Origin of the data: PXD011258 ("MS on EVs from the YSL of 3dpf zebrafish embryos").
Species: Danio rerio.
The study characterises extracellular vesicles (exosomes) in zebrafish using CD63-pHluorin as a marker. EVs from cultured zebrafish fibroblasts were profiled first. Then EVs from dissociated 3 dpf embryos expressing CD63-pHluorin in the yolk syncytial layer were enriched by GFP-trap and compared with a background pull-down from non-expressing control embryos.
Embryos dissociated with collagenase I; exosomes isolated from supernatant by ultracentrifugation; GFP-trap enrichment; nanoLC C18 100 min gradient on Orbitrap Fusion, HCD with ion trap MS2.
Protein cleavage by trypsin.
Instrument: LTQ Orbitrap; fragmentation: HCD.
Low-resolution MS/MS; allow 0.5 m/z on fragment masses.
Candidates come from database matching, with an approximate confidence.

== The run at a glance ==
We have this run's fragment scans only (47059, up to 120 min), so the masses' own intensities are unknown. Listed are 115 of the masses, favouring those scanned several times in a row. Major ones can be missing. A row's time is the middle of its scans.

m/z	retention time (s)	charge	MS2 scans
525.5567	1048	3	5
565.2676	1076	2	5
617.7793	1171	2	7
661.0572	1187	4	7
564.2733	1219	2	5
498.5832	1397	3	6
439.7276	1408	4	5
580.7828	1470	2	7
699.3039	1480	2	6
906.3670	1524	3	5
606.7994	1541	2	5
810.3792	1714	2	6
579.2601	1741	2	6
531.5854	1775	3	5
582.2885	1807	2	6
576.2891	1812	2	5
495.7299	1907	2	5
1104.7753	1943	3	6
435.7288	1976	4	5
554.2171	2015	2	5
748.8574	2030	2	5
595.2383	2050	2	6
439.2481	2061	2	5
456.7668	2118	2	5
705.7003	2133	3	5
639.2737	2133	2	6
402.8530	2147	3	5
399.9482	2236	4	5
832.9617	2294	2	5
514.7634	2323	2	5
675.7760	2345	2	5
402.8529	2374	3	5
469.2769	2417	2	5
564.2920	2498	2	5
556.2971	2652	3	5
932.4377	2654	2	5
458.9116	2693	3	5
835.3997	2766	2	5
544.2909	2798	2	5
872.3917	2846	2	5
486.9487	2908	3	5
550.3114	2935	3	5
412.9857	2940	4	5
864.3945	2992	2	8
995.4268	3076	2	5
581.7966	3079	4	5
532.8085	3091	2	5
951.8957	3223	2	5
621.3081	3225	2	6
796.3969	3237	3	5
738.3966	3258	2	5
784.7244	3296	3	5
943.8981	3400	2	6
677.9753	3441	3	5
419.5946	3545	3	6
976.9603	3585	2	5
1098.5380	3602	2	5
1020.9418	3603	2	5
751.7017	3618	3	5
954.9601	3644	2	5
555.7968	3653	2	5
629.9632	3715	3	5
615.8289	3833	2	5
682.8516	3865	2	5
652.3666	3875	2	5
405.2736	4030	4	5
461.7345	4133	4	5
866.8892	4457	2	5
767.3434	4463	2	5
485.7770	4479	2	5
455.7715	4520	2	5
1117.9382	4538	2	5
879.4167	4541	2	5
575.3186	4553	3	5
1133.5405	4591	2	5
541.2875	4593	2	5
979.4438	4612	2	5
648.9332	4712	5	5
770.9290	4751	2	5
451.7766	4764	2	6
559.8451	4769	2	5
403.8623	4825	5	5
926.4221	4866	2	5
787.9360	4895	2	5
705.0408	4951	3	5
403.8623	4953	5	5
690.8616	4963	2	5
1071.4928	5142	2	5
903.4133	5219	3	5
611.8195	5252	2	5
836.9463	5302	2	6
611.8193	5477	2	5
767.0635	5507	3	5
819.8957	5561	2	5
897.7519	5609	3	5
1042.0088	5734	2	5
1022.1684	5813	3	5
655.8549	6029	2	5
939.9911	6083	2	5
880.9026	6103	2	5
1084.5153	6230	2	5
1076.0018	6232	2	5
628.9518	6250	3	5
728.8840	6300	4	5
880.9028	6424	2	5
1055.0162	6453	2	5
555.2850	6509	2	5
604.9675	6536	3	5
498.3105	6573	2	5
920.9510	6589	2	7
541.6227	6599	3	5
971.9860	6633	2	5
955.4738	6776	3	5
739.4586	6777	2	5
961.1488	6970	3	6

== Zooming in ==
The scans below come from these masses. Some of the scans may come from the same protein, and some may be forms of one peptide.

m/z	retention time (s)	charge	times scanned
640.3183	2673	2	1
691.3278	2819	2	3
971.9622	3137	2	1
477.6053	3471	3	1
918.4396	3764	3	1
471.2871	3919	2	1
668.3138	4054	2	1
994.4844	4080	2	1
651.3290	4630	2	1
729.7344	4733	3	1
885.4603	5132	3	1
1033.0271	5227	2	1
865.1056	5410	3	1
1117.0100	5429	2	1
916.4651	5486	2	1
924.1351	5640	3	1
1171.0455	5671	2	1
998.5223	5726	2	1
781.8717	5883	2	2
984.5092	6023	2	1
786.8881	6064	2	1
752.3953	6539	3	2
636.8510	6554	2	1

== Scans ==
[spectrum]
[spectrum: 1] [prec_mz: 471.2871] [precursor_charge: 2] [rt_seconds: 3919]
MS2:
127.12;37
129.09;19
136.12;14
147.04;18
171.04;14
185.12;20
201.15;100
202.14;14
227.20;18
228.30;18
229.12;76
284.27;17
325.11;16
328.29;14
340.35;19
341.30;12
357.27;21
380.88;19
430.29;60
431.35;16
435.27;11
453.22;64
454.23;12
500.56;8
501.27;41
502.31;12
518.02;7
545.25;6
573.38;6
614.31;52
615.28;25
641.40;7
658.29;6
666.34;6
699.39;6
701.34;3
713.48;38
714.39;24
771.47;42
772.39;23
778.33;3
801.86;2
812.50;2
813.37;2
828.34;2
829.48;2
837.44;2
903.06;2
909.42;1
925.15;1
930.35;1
Proposed sequence: DLVIAPSVK (confidence 85%)
Annotated peaks: {"129.09": "y1-18", "147.04": "y1", "201.15": "a2", "229.12": "b2", "328.29": "b3", "357.27": "y7^2", "430.29": "y4", "431.35": "y4 isotope", "501.27": "y5", "502.31": "y5 isotope", "614.31": "y6", "615.28": "y6 isotope", "713.48": "y7"}

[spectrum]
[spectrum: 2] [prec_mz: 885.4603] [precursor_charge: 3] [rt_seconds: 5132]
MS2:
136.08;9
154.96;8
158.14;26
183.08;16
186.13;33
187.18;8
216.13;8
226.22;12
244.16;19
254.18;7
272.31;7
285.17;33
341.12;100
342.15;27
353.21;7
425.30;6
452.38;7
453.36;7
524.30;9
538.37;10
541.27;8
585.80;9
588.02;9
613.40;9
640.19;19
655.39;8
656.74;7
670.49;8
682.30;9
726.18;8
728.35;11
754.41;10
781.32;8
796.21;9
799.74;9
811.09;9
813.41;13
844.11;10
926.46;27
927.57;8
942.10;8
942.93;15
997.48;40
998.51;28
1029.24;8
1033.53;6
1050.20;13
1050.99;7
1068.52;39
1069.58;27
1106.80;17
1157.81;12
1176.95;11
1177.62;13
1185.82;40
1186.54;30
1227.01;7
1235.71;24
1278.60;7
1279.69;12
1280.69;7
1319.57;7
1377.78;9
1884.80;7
Proposed sequence: NAVGTISKPSYNSGPIAALDEVEPPK (confidence 99%)
Annotated peaks: {"136.08": "Imm-Y", "158.14": "a2", "186.13": "b2", "226.22": "y2-18", "244.16": "y2", "285.17": "b3", "341.12": "y3", "425.30": "b5-18", "453.36": "y4-17", "538.37": "b6-18", "728.35": "b15-18^2", "754.41": "b8-17", "813.41": "y7", "926.46": "y8", "927.57": "y8 isotope", "942.93": "y18^2", "997.48": "y9", "998.51": "y9 isotope", "1050.20": "y20^2", "1068.52": "y10", "1069.58": "y10 isotope", "1106.80": "y21^2", "1157.81": "b23^2", "1185.82": "y23^2", "1278.60": "y12", "1319.57": "b13"}

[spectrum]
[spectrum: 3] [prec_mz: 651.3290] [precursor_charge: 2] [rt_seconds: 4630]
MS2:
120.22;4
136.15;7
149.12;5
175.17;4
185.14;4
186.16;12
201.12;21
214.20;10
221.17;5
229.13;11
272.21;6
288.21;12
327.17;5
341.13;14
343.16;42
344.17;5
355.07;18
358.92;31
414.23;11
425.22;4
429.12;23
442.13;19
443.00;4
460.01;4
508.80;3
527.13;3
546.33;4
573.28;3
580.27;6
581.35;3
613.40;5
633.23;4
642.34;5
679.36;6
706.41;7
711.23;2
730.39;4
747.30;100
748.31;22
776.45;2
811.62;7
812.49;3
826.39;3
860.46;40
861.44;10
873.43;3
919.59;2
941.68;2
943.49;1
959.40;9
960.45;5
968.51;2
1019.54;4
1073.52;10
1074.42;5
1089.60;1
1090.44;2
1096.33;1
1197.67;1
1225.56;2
Proposed sequence: DINVLPSC[+57.0215]DLR (confidence 99%)
Annotated peaks: {"175.17": "y1", "201.12": "a2", "229.13": "b2", "288.21": "y2", "343.16": "b3", "414.23": "a4", "425.22": "b4-17", "442.13": "b4", "443.00": "b4 isotope", "633.23": "y5-17", "642.34": "parent-18^2", "730.39": "y6-17", "747.30": "y6", "748.31": "y6 isotope", "860.46": "y7", "861.44": "y7 isotope", "959.40": "y8", "960.45": "y8 isotope", "1073.52": "y9", "1074.42": "y9 isotope"}

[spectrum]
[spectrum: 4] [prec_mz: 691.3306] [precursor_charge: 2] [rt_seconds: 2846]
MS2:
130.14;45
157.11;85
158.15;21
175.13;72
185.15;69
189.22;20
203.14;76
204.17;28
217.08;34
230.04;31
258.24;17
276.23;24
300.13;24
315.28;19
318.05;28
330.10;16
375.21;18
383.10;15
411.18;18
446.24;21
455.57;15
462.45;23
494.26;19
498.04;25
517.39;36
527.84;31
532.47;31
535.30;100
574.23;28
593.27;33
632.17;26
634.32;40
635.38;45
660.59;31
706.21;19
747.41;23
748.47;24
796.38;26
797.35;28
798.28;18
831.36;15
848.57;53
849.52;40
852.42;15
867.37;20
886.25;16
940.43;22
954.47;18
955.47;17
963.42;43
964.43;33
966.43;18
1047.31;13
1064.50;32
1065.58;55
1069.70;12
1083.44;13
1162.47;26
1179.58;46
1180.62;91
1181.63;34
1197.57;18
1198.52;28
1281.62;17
Proposed sequence: TTDTDTLVC[+57.0215]VEK (confidence 99%)
Annotated peaks: {"130.14": "y1-17", "175.13": "a2", "185.15": "b2-18", "203.14": "b2", "258.24": "y2-18", "276.23": "y2", "300.13": "b3-18", "318.05": "b3", "375.21": "y3", "535.30": "y4", "634.32": "y5", "635.38": "b6", "747.41": "y6", "748.47": "b7", "848.57": "y7", "963.42": "y8", "964.43": "y8 isotope", "1064.50": "y9", "1179.58": "y10"}

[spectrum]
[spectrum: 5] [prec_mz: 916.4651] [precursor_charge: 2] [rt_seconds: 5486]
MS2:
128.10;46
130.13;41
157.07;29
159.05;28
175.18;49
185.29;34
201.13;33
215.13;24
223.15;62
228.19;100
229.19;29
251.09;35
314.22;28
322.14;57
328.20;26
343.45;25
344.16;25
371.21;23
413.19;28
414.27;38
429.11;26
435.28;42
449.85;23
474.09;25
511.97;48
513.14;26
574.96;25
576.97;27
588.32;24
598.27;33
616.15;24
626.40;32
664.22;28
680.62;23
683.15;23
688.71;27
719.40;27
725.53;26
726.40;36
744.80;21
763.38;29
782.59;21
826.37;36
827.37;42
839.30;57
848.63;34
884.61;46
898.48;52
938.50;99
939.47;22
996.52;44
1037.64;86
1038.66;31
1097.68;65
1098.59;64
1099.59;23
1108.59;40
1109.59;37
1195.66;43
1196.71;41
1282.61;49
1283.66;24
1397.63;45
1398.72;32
Proposed sequence: SYALDSSAVVIQYPYR (confidence 99%)
Annotated peaks: {"157.07": "y1-18", "175.18": "y1", "223.15": "a2", "251.09": "b2", "322.14": "b3", "435.28": "y3 or b4", "598.27": "y4", "726.40": "y5", "782.59": "y14-18^2", "839.30": "y6", "938.50": "y7", "939.47": "y7 isotope", "1037.64": "y8", "1038.66": "y8 isotope", "1108.59": "y9", "1195.66": "y10", "1196.71": "y10 isotope", "1282.61": "y11", "1283.66": "y11 isotope", "1397.63": "y12", "1398.72": "y12 isotope"}

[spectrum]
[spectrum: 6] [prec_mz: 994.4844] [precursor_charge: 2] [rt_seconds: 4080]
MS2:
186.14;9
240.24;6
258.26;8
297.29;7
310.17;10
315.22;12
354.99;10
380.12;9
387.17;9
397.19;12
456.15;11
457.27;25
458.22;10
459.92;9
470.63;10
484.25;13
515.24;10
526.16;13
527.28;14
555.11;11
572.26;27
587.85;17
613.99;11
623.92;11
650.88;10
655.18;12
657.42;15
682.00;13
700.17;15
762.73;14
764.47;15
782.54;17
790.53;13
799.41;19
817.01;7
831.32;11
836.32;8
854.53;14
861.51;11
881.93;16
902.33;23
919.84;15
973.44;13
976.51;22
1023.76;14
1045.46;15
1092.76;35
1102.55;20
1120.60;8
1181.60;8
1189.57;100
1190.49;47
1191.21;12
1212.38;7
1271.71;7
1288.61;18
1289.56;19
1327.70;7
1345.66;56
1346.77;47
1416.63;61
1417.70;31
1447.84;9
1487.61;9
Proposed sequence: VSAENAAGVSEASSATVFYK (confidence 99%)
Annotated peaks: {"240.24": "b3-18", "258.26": "b3", "310.17": "y2", "387.17": "b4", "457.27": "y3", "458.22": "y3 isotope", "484.25": "b5-17", "572.26": "b6", "657.42": "y5", "799.41": "b9", "902.33": "y8", "973.44": "y9", "1102.55": "y10", "1189.57": "y11", "1190.49": "y11 isotope", "1271.71": "y12-17", "1288.61": "y12", "1327.70": "y13-18", "1345.66": "y13", "1346.77": "y13 isotope", "1416.63": "y14", "1417.70": "y14 isotope", "1487.61": "y15"}

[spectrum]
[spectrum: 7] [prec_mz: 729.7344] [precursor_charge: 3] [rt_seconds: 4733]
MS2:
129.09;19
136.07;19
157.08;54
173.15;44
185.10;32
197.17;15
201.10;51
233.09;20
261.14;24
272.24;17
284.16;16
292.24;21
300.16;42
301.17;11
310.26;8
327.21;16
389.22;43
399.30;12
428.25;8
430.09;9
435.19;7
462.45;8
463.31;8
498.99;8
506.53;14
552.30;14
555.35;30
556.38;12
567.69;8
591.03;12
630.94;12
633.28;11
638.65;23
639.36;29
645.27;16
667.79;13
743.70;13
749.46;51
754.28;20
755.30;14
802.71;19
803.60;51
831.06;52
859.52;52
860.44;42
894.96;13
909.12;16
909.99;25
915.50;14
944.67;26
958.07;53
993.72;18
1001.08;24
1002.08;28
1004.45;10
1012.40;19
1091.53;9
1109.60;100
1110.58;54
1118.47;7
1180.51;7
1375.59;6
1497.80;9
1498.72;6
Proposed sequence: SIVVQYPYKPPGPPGTPYVK (confidence 99%)
Annotated peaks: {"129.09": "y1-18", "136.07": "Imm-Y", "173.15": "a2", "201.10": "b2", "272.24": "a3", "300.16": "b3", "399.30": "b4", "506.53": "y10^2 or y4", "555.35": "y11^2", "749.46": "y14^2", "831.06": "y15^2", "894.96": "y16^2", "915.50": "y9", "944.67": "y17^2", "1109.60": "y11", "1110.58": "y11 isotope", "1497.80": "y14", "1498.72": "y14 isotope"}

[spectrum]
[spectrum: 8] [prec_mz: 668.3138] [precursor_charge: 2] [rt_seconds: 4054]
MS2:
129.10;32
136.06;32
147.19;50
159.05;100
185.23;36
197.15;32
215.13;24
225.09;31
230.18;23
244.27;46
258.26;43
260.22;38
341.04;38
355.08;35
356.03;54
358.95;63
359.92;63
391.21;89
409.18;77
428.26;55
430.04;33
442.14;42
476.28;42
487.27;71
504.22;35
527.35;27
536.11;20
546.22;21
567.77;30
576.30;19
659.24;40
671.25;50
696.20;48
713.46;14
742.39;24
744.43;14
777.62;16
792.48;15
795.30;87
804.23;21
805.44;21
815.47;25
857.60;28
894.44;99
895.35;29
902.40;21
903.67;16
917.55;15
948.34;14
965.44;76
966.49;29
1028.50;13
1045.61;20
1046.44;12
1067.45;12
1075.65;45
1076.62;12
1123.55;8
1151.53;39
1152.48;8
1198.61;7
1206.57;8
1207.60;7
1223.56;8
Proposed sequence: LAWAVVC[+57.0215]NDC[+57.0215]K (confidence 99%)
Annotated peaks: {"129.10": "y1-18", "147.19": "y1", "159.05": "Imm-W", "185.23": "b2", "442.14": "b4", "536.11": "y4", "576.30": "y9^2", "659.24": "parent-18^2", "696.20": "y5", "795.30": "y6", "894.44": "y7", "895.35": "y7 isotope", "948.34": "y8-17", "965.44": "y8", "966.49": "y8 isotope", "1151.53": "y9", "1152.48": "y9 isotope"}

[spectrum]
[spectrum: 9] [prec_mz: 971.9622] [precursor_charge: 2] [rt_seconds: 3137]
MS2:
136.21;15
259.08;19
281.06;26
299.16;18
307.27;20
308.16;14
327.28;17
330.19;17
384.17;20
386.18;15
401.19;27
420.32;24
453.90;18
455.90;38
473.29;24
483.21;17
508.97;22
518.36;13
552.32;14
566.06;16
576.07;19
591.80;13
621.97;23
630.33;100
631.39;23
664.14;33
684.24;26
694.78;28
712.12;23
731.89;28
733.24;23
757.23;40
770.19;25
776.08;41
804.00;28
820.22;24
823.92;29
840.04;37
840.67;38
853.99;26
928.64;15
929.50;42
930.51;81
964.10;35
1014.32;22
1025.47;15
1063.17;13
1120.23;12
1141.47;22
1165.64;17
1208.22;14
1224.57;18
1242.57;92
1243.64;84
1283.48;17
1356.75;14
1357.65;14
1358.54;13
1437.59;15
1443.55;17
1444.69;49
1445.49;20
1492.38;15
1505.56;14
Proposed sequence: NSAGAVSNPSEPSDPIIC[+57.0215]K (confidence 99%)
Annotated peaks: {"307.27": "y2", "330.19": "b4", "384.17": "b5-17", "401.19": "b5", "420.32": "y3", "483.21": "b6-17", "621.97": "y11^2", "630.33": "y5", "631.39": "y5 isotope", "684.24": "b8-17", "929.50": "y8", "1014.32": "b11", "1224.57": "y11-18", "1242.57": "y11", "1243.64": "y11 isotope", "1356.75": "y12", "1357.65": "y12 isotope", "1443.55": "y13"}

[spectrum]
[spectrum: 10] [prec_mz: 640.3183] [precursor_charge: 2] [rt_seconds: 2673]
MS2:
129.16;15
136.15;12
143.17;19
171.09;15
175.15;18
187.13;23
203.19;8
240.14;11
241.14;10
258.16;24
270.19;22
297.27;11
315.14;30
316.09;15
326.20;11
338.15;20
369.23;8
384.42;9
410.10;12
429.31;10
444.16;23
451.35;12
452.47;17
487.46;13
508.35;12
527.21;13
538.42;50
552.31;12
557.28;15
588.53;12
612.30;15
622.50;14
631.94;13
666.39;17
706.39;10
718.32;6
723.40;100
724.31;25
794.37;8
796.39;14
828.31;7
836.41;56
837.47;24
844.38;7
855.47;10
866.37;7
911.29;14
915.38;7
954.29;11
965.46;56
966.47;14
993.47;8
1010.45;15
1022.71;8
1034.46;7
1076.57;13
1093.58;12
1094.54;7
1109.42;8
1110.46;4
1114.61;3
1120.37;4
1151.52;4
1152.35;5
Proposed sequence: GEQELGNTIYR (confidence 99%)
Annotated peaks: {"136.15": "Imm-Y", "175.15": "y1", "187.13": "b2", "315.14": "b3", "338.15": "y2", "444.16": "b4", "451.35": "y3", "538.42": "y9-18^2", "552.31": "y4", "557.28": "b5", "666.39": "y5", "706.39": "y6-17", "723.40": "y6", "724.31": "y6 isotope", "836.41": "y7", "837.47": "y7 isotope", "965.46": "y8", "966.47": "y8 isotope", "1076.57": "y9-17", "1093.58": "y9", "1094.54": "y9 isotope"}

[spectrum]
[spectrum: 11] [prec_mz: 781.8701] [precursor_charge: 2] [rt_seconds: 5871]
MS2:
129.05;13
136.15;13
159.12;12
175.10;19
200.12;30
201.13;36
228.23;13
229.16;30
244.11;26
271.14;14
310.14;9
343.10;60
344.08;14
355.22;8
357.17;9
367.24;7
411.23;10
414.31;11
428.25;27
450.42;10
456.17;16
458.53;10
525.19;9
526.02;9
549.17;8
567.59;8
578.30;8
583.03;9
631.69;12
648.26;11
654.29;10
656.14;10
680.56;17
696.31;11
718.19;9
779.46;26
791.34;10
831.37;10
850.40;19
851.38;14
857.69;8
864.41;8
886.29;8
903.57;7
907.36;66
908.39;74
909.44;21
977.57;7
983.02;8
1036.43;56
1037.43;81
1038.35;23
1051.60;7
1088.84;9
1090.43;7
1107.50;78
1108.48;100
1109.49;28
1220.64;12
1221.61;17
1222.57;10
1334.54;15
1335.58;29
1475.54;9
Proposed sequence: VENLAEGAMYYFR (confidence 99%)
Annotated peaks: {"136.15": "Imm-Y", "175.10": "y1", "201.13": "a2", "229.16": "b2", "343.10": "b3", "428.25": "a4", "456.17": "b4", "648.26": "y4", "696.31": "b7-17", "779.46": "y5", "850.40": "y6", "907.36": "y7", "1036.43": "y8", "1090.43": "y9-17", "1107.50": "y9", "1220.64": "y10", "1334.54": "y11"}

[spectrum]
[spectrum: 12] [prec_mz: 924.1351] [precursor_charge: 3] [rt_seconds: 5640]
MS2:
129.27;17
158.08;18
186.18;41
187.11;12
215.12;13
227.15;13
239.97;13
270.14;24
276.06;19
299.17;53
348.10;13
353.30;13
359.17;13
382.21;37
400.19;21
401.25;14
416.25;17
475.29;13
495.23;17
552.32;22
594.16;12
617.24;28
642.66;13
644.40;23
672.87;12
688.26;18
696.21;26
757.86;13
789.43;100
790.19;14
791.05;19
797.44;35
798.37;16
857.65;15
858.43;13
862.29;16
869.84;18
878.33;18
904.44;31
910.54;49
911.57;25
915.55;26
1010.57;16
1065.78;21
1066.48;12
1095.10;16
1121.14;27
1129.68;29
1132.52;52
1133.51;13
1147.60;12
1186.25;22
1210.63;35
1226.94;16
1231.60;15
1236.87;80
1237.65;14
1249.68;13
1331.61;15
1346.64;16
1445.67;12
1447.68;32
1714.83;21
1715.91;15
Proposed sequence: NAITIQWTKPEYDGGSVITGYTVEK (confidence 99%)
Annotated peaks: {"158.08": "a2", "186.18": "b2", "276.06": "y2", "299.17": "b3", "382.21": "b4-18", "400.19": "b4", "495.23": "b5-18", "791.05": "y21^3", "797.44": "y7", "798.37": "y7 isotope", "910.54": "y8", "911.57": "y8 isotope", "1065.78": "y19^2", "1066.48": "b20^2", "1129.68": "y20^2", "1186.25": "y21^2", "1210.63": "y12", "1236.87": "y22^2", "1445.67": "b12", "1714.83": "y16", "1715.91": "y16 isotope"}

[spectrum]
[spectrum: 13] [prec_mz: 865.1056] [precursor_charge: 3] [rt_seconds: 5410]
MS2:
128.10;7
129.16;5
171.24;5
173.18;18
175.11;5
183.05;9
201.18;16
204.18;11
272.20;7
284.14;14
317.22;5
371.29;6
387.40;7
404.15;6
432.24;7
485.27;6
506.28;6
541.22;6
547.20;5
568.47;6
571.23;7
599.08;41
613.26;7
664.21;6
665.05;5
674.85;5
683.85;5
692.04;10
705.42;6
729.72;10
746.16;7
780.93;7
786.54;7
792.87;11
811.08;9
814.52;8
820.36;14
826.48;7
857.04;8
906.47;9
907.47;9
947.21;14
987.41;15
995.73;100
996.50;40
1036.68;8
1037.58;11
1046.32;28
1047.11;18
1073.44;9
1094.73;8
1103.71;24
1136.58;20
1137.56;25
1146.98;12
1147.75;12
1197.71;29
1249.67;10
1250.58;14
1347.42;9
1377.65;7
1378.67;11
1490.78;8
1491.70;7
Proposed sequence: VTTSNTPTSTILQITEAC[+57.0215]KDDLGK (confidence 99%)
Annotated peaks: {"173.18": "a2", "201.18": "b2", "204.18": "y2", "284.14": "b3-18", "317.22": "y3", "371.29": "b4-18", "432.24": "y4", "485.27": "b5-18", "547.20": "y5", "729.72": "b14^2", "746.16": "y13^2", "906.47": "y8", "947.21": "y17^2", "995.73": "y18^2", "1046.32": "y19^2", "1136.58": "y10", "1146.98": "y21^2", "1249.67": "y11", "1377.65": "y12", "1490.78": "y13", "1491.70": "y13 isotope"}

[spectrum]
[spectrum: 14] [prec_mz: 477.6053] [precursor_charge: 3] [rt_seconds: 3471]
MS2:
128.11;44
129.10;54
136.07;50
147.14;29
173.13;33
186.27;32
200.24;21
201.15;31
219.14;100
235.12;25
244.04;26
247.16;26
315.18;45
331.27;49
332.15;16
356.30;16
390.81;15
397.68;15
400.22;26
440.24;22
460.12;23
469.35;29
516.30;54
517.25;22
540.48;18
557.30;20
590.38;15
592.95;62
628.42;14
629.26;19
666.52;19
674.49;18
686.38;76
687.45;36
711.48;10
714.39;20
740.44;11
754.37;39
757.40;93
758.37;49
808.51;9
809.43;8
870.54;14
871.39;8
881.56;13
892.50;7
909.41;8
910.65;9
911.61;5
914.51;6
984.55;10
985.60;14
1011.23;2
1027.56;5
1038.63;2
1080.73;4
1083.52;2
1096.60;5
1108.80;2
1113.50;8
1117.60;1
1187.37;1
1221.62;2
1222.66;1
Proposed sequence: VFAENIAGIGKPSK (confidence 99%)
Annotated peaks: {"129.10": "y1-18", "147.14": "y1", "219.14": "a2", "247.16": "b2", "315.18": "y6^2", "331.27": "y3", "516.30": "y5", "517.25": "y5 isotope", "557.30": "y11^2", "590.38": "b12-18^2", "592.95": "y12^2", "629.26": "y6", "666.52": "y13^2", "674.49": "b6", "686.38": "y7", "687.45": "y7 isotope", "740.44": "y8-17", "757.40": "y8", "758.37": "y8 isotope", "870.54": "y9", "871.39": "y9 isotope", "984.55": "y10", "1096.60": "y11-17", "1113.50": "y11"}

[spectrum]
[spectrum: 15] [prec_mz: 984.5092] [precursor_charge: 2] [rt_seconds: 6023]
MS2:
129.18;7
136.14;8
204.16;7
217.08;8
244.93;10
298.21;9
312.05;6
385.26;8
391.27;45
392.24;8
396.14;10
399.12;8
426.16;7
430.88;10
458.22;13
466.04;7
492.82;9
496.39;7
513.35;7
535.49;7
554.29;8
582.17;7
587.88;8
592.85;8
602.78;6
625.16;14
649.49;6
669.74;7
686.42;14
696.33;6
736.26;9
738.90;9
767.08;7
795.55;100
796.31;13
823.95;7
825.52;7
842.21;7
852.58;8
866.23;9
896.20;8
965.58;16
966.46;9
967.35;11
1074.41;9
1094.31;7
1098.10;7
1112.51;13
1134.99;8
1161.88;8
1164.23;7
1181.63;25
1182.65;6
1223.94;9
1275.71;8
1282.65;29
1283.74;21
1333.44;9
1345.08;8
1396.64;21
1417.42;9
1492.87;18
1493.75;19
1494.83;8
Proposed sequence: YGTGPPITSEAVVAAYPFK (confidence 99%)
Annotated peaks: {"129.18": "y1-18", "391.27": "y3", "392.24": "y3 isotope", "458.22": "b5-18", "554.29": "y4", "686.42": "b7", "696.33": "y6", "795.55": "y7", "823.95": "y16^2", "965.58": "y9", "966.46": "y9 isotope", "1074.41": "b11", "1181.63": "y11", "1182.65": "y11 isotope", "1282.65": "y12", "1283.74": "y12 isotope", "1396.64": "b15-18", "1492.87": "y14", "1493.75": "y14 isotope"}

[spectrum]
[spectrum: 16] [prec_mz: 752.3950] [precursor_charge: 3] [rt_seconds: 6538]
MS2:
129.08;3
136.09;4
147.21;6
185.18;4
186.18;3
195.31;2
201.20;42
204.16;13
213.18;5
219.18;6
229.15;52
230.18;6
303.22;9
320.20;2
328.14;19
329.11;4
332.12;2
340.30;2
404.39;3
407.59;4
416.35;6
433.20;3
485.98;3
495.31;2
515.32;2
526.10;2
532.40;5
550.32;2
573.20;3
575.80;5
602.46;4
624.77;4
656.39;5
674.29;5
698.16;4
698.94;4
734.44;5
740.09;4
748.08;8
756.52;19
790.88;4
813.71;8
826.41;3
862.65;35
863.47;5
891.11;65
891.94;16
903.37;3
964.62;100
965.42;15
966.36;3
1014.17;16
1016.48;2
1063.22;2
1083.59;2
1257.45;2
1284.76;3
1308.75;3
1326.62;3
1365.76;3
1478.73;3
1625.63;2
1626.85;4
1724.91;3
Proposed sequence: DLVFGPDARPTFSSYSVLVGK (confidence 99%)
Annotated peaks: {"129.08": "y1-18", "136.09": "Imm-Y", "147.21": "y1", "201.20": "a2", "204.16": "y2", "229.15": "b2", "303.22": "y3", "328.14": "b3", "416.35": "y4", "515.32": "y5", "532.40": "b5", "602.46": "y6", "756.52": "y14^2", "813.71": "y15^2", "862.65": "y16^2", "891.11": "y17^2", "964.62": "y18^2", "1014.17": "y19^2", "1284.76": "y12", "1626.85": "y15"}

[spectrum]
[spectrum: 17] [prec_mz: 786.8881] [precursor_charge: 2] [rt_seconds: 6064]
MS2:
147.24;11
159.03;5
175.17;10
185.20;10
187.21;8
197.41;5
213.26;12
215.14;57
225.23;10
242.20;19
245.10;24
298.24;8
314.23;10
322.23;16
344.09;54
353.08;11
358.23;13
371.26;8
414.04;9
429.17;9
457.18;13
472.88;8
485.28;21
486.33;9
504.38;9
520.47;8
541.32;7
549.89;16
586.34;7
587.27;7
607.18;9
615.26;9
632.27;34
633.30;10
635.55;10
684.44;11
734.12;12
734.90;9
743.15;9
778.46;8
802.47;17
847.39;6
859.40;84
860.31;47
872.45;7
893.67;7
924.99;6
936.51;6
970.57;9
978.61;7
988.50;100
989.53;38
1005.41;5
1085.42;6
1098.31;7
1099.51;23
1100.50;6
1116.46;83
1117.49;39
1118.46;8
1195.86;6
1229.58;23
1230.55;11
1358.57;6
Proposed sequence: VDELQEGGIFYFR (confidence 99%)
Annotated peaks: {"175.17": "y1", "187.21": "a2", "215.14": "b2", "322.23": "y2", "344.09": "b3", "429.17": "a4", "457.18": "b4", "485.28": "y3", "486.33": "y3 isotope", "549.89": "y9-18^2", "615.26": "y4-17 or y10^2", "632.27": "y4", "633.30": "y4 isotope", "802.47": "y6", "859.40": "y7", "860.31": "y7 isotope", "988.50": "y8", "989.53": "y8 isotope", "1098.31": "y9-18", "1099.51": "y9-17", "1100.50": "y9-17 isotope", "1116.46": "y9", "1117.49": "y9 isotope", "1229.58": "y10", "1230.55": "y10 isotope", "1358.57": "y11"}

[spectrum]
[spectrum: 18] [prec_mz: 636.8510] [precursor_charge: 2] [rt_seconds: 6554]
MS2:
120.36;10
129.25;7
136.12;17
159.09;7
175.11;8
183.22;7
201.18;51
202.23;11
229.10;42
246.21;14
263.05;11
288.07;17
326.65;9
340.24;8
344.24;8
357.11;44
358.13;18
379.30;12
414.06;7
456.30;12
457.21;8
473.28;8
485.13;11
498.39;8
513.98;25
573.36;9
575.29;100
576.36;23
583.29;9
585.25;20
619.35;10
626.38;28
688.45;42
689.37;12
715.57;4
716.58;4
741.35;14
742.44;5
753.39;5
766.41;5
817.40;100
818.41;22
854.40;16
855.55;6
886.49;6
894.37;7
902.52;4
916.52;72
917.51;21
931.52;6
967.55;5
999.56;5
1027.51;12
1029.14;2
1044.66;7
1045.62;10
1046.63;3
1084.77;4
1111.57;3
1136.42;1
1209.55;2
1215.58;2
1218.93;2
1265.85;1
Proposed sequence: DLQVEIPVFGR (confidence 99%)
Annotated peaks: {"175.11": "y1", "201.18": "a2", "229.10": "b2", "288.07": "y5^2", "340.24": "b3-17", "357.11": "b3", "379.30": "y3", "456.30": "b4", "513.98": "y9-18^2", "575.29": "y5", "576.36": "y5 isotope", "585.25": "b5", "688.45": "y6", "689.37": "y6 isotope", "817.40": "y7", "818.41": "y7 isotope", "894.37": "b8", "916.52": "y8", "917.51": "y8 isotope", "1027.51": "y9-17", "1044.66": "y9"}

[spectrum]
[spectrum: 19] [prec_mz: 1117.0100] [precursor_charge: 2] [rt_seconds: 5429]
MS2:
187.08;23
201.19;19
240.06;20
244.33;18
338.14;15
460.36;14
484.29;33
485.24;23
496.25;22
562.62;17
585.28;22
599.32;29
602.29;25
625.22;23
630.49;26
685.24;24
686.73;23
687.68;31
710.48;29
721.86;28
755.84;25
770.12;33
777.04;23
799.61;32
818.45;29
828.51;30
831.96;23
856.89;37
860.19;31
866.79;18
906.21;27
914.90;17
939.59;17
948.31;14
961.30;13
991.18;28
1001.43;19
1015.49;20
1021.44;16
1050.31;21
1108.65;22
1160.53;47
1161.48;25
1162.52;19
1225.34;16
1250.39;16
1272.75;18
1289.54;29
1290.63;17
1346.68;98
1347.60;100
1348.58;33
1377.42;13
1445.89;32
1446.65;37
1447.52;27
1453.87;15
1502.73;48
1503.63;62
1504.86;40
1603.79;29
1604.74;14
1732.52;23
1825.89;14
Proposed sequence: VSAENETGVGEC[+57.0215]SDLSLFYR (confidence 99%)
Annotated peaks: {"187.08": "b2", "240.06": "b3-18", "338.14": "y2", "484.29": "b5-17", "485.24": "y3", "602.29": "a6", "630.49": "b6", "914.90": "y16-18^2", "1160.53": "y9", "1161.48": "y9 isotope", "1289.54": "y10", "1290.63": "y10 isotope", "1346.68": "y11", "1347.60": "y11 isotope", "1445.89": "y12", "1502.73": "y13", "1603.79": "y14", "1604.74": "y14 isotope"}

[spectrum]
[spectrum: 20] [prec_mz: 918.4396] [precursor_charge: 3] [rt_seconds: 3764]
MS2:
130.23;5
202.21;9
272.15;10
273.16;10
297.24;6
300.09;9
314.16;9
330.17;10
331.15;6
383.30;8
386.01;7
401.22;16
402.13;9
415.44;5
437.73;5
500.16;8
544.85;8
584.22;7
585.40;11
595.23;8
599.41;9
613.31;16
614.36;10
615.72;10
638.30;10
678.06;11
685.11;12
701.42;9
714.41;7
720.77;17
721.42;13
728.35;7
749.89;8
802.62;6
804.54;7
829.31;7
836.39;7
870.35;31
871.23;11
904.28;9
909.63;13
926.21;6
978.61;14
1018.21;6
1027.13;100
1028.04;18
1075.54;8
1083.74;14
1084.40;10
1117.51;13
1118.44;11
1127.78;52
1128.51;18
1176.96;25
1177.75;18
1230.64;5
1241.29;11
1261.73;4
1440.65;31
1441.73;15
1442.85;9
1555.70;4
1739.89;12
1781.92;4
Compared with scan 9, this peptide measures about 810.39 Da heavier. Recurring here: scan 9's b4. Moved by the same mass, divided by the ion's charge: scan 9's y2 to 1117.51 (y9 here), y3 to 1230.64 (y10 here), y5 to 1440.65 (y12 here), y8 to 1739.89 (y15 here), y11^2 to 1027.13 (y18^2 here).
Proposed sequence: NSAGAVSNPSEPSDPIIC[+57.0215]KDDVVEPR (confidence 99%)
Annotated peaks: {"202.21": "b2", "272.15": "y2", "273.16": "b3", "300.09": "y5^2", "330.17": "b4", "383.30": "y3-18 or b5-18", "401.22": "y3 or b5", "415.44": "y7^2", "500.16": "b6 or y4", "599.41": "y5", "615.72": "y10^2", "685.11": "y18^3", "701.42": "b8", "714.41": "y6", "829.31": "y7", "870.35": "y15^2", "978.61": "y17^2", "1018.21": "y18-18^2", "1027.13": "y18^2", "1084.40": "y19^2", "1117.51": "y9", "1118.44": "y9 isotope", "1127.78": "y20^2 or b22^2", "1176.96": "b23^2 or y21^2", "1230.64": "y10", "1241.29": "y23^2", "1440.65": "y12", "1441.73": "y12 isotope", "1555.70": "y13", "1739.89": "y15"}

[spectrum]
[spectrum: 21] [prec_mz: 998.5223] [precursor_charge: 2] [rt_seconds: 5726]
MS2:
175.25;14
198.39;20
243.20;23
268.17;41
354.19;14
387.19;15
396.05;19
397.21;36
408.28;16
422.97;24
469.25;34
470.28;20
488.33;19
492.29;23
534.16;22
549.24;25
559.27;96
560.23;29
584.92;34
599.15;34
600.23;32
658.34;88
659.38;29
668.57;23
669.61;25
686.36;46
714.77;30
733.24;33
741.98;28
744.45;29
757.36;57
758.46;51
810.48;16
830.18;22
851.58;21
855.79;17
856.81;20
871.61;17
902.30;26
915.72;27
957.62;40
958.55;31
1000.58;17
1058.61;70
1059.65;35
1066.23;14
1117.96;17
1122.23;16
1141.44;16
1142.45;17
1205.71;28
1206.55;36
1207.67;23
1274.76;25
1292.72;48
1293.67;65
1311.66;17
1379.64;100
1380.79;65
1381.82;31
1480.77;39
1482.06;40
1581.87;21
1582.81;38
Proposed sequence: ATIETTSSFTSLVVGNVNR (confidence 99%)
Annotated peaks: {"175.25": "y1", "268.17": "b3-18", "387.19": "a4", "397.21": "b4-18", "488.33": "a5", "559.27": "y5", "560.23": "y5 isotope", "658.34": "y6", "659.38": "y6 isotope", "686.36": "b7-18", "757.36": "y7", "957.62": "y9", "958.55": "y9 isotope", "1058.61": "y10", "1059.65": "y10 isotope", "1205.71": "y11", "1274.76": "y12-18", "1292.72": "y12", "1379.64": "y13", "1380.79": "y13 isotope", "1480.77": "y14", "1581.87": "y15"}

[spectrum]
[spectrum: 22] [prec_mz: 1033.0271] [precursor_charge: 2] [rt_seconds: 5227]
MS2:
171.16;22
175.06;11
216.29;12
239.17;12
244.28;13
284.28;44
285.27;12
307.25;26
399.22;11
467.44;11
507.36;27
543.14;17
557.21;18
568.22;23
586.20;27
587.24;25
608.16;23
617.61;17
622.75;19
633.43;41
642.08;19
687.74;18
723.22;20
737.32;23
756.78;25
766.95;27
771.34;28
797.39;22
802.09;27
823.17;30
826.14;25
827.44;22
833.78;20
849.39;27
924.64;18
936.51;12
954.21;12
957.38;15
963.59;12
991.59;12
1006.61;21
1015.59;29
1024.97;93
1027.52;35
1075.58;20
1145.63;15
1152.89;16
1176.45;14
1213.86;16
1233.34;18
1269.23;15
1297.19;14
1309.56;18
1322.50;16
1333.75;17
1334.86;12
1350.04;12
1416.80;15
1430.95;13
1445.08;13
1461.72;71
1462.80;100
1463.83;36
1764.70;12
Proposed sequence: VTTSNTPTSTILQITEAC[+57.0215]K (confidence 90%)
Annotated peaks: {"284.28": "b3-18", "307.25": "y2", "507.36": "y4", "586.20": "b6-18", "608.16": "y5", "849.39": "y7", "1024.97": "parent-17^2", "1075.58": "y9", "1176.45": "y10", "1461.72": "y13"}

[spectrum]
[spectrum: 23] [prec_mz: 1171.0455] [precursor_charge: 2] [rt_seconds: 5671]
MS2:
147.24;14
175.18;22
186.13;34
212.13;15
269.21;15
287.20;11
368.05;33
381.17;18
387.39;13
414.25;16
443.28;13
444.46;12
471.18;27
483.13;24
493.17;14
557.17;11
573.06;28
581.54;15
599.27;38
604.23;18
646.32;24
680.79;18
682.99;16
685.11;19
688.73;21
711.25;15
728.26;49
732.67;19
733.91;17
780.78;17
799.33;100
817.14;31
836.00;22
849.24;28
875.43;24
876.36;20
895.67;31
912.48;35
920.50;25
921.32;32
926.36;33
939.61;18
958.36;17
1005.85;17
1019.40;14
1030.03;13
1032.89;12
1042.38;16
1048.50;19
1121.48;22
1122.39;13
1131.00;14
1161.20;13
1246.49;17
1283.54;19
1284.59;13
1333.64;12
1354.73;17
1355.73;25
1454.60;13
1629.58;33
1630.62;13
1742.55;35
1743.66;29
Proposed sequence: ANTVNVIDC[+57.0215]AYTVADLQEGC[+57.0215]K (confidence 99%)
Annotated peaks: {"147.24": "y1", "186.13": "b2", "269.21": "b3-18", "287.20": "b3", "368.05": "b4-18", "483.13": "b5-17", "493.17": "y4", "599.27": "b6", "604.23": "y5-17", "799.33": "a8", "849.24": "y7", "912.48": "y16-18^2", "920.50": "y8", "921.32": "y16^2", "1019.40": "y9", "1283.54": "y11", "1284.59": "y11 isotope", "1354.73": "y12", "1629.58": "y14", "1630.62": "y14 isotope", "1742.55": "y15", "1743.66": "y15 isotope"}

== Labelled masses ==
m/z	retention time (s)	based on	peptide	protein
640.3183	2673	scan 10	GEQELGNTIYR	ttn.1
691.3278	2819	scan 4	TTDTDTLVC[+57.0215]VEK	ttn.1
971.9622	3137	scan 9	NSAGAVSNPSEPSDPIIC[+57.0215]K	ttn.1
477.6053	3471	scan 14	VFAENIAGIGKPSK	ttn.1
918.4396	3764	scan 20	NSAGAVSNPSEPSDPIIC[+57.0215]KDDVVEPR	ttn.1
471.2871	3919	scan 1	DLVIAPSVK	ttn.1
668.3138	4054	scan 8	LAWAVVC[+57.0215]NDC[+57.0215]K	ttn.1
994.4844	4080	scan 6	VSAENAAGVSEASSATVFYK	ttn.1
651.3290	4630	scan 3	DINVLPSC[+57.0215]DLR	ttn.1
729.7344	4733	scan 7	SIVVQYPYKPPGPPGTPYVK	ttn.1
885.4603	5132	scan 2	NAVGTISKPSYNSGPIAALDEVEPPK	ttn.1
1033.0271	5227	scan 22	VTTSNTPTSTILQITEAC[+57.0215]K	ttn.1
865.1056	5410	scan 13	VTTSNTPTSTILQITEAC[+57.0215]KDDLGK	ttn.1
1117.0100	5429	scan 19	VSAENETGVGEC[+57.0215]SDLSLFYR	ttn.1
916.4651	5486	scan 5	SYALDSSAVVIQYPYR	ttn.1
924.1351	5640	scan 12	NAITIQWTKPEYDGGSVITGYTVEK	ttn.1
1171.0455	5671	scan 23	ANTVNVIDC[+57.0215]AYTVADLQEGC[+57.0215]K	ttn.1
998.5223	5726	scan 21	ATIETTSSFTSLVVGNVNR	ttn.1
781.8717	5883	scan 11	VENLAEGAMYYFR	ttn.1
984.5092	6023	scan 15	YGTGPPITSEAVVAAYPFK	ttn.1
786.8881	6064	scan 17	VDELQEGGIFYFR	ttn.1
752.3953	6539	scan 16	DLVFGPDARPTFSSYSVLVGK	ttn.1
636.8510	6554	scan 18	DLQVEIPVFGR	ttn.1

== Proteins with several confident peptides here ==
- Scans 1, 2, 3, 4, 5, 6, 7, 8, 9, 10, 11, 12, 13, 14, 15, 16, 17, 18, 19, 20, 21, 22 and 23: 23 peptides of Titin isoform X4 (ttn.1, A0AC58GHI6). These scans cover residues 14032-14043, 14263-14273, 14612-14632, 15528-15546, 15622-15635, 15724-15749, 16196-16214, 16434-16442, 16871-16881, 17102-17121, 17535-17566, 17716-17731, 17845-17869, 17909-17934, 18074-18084, 18486-18498, 18668-18691, 18805-18824, 19285-19304 and 19568-19580 of its 27519 residues.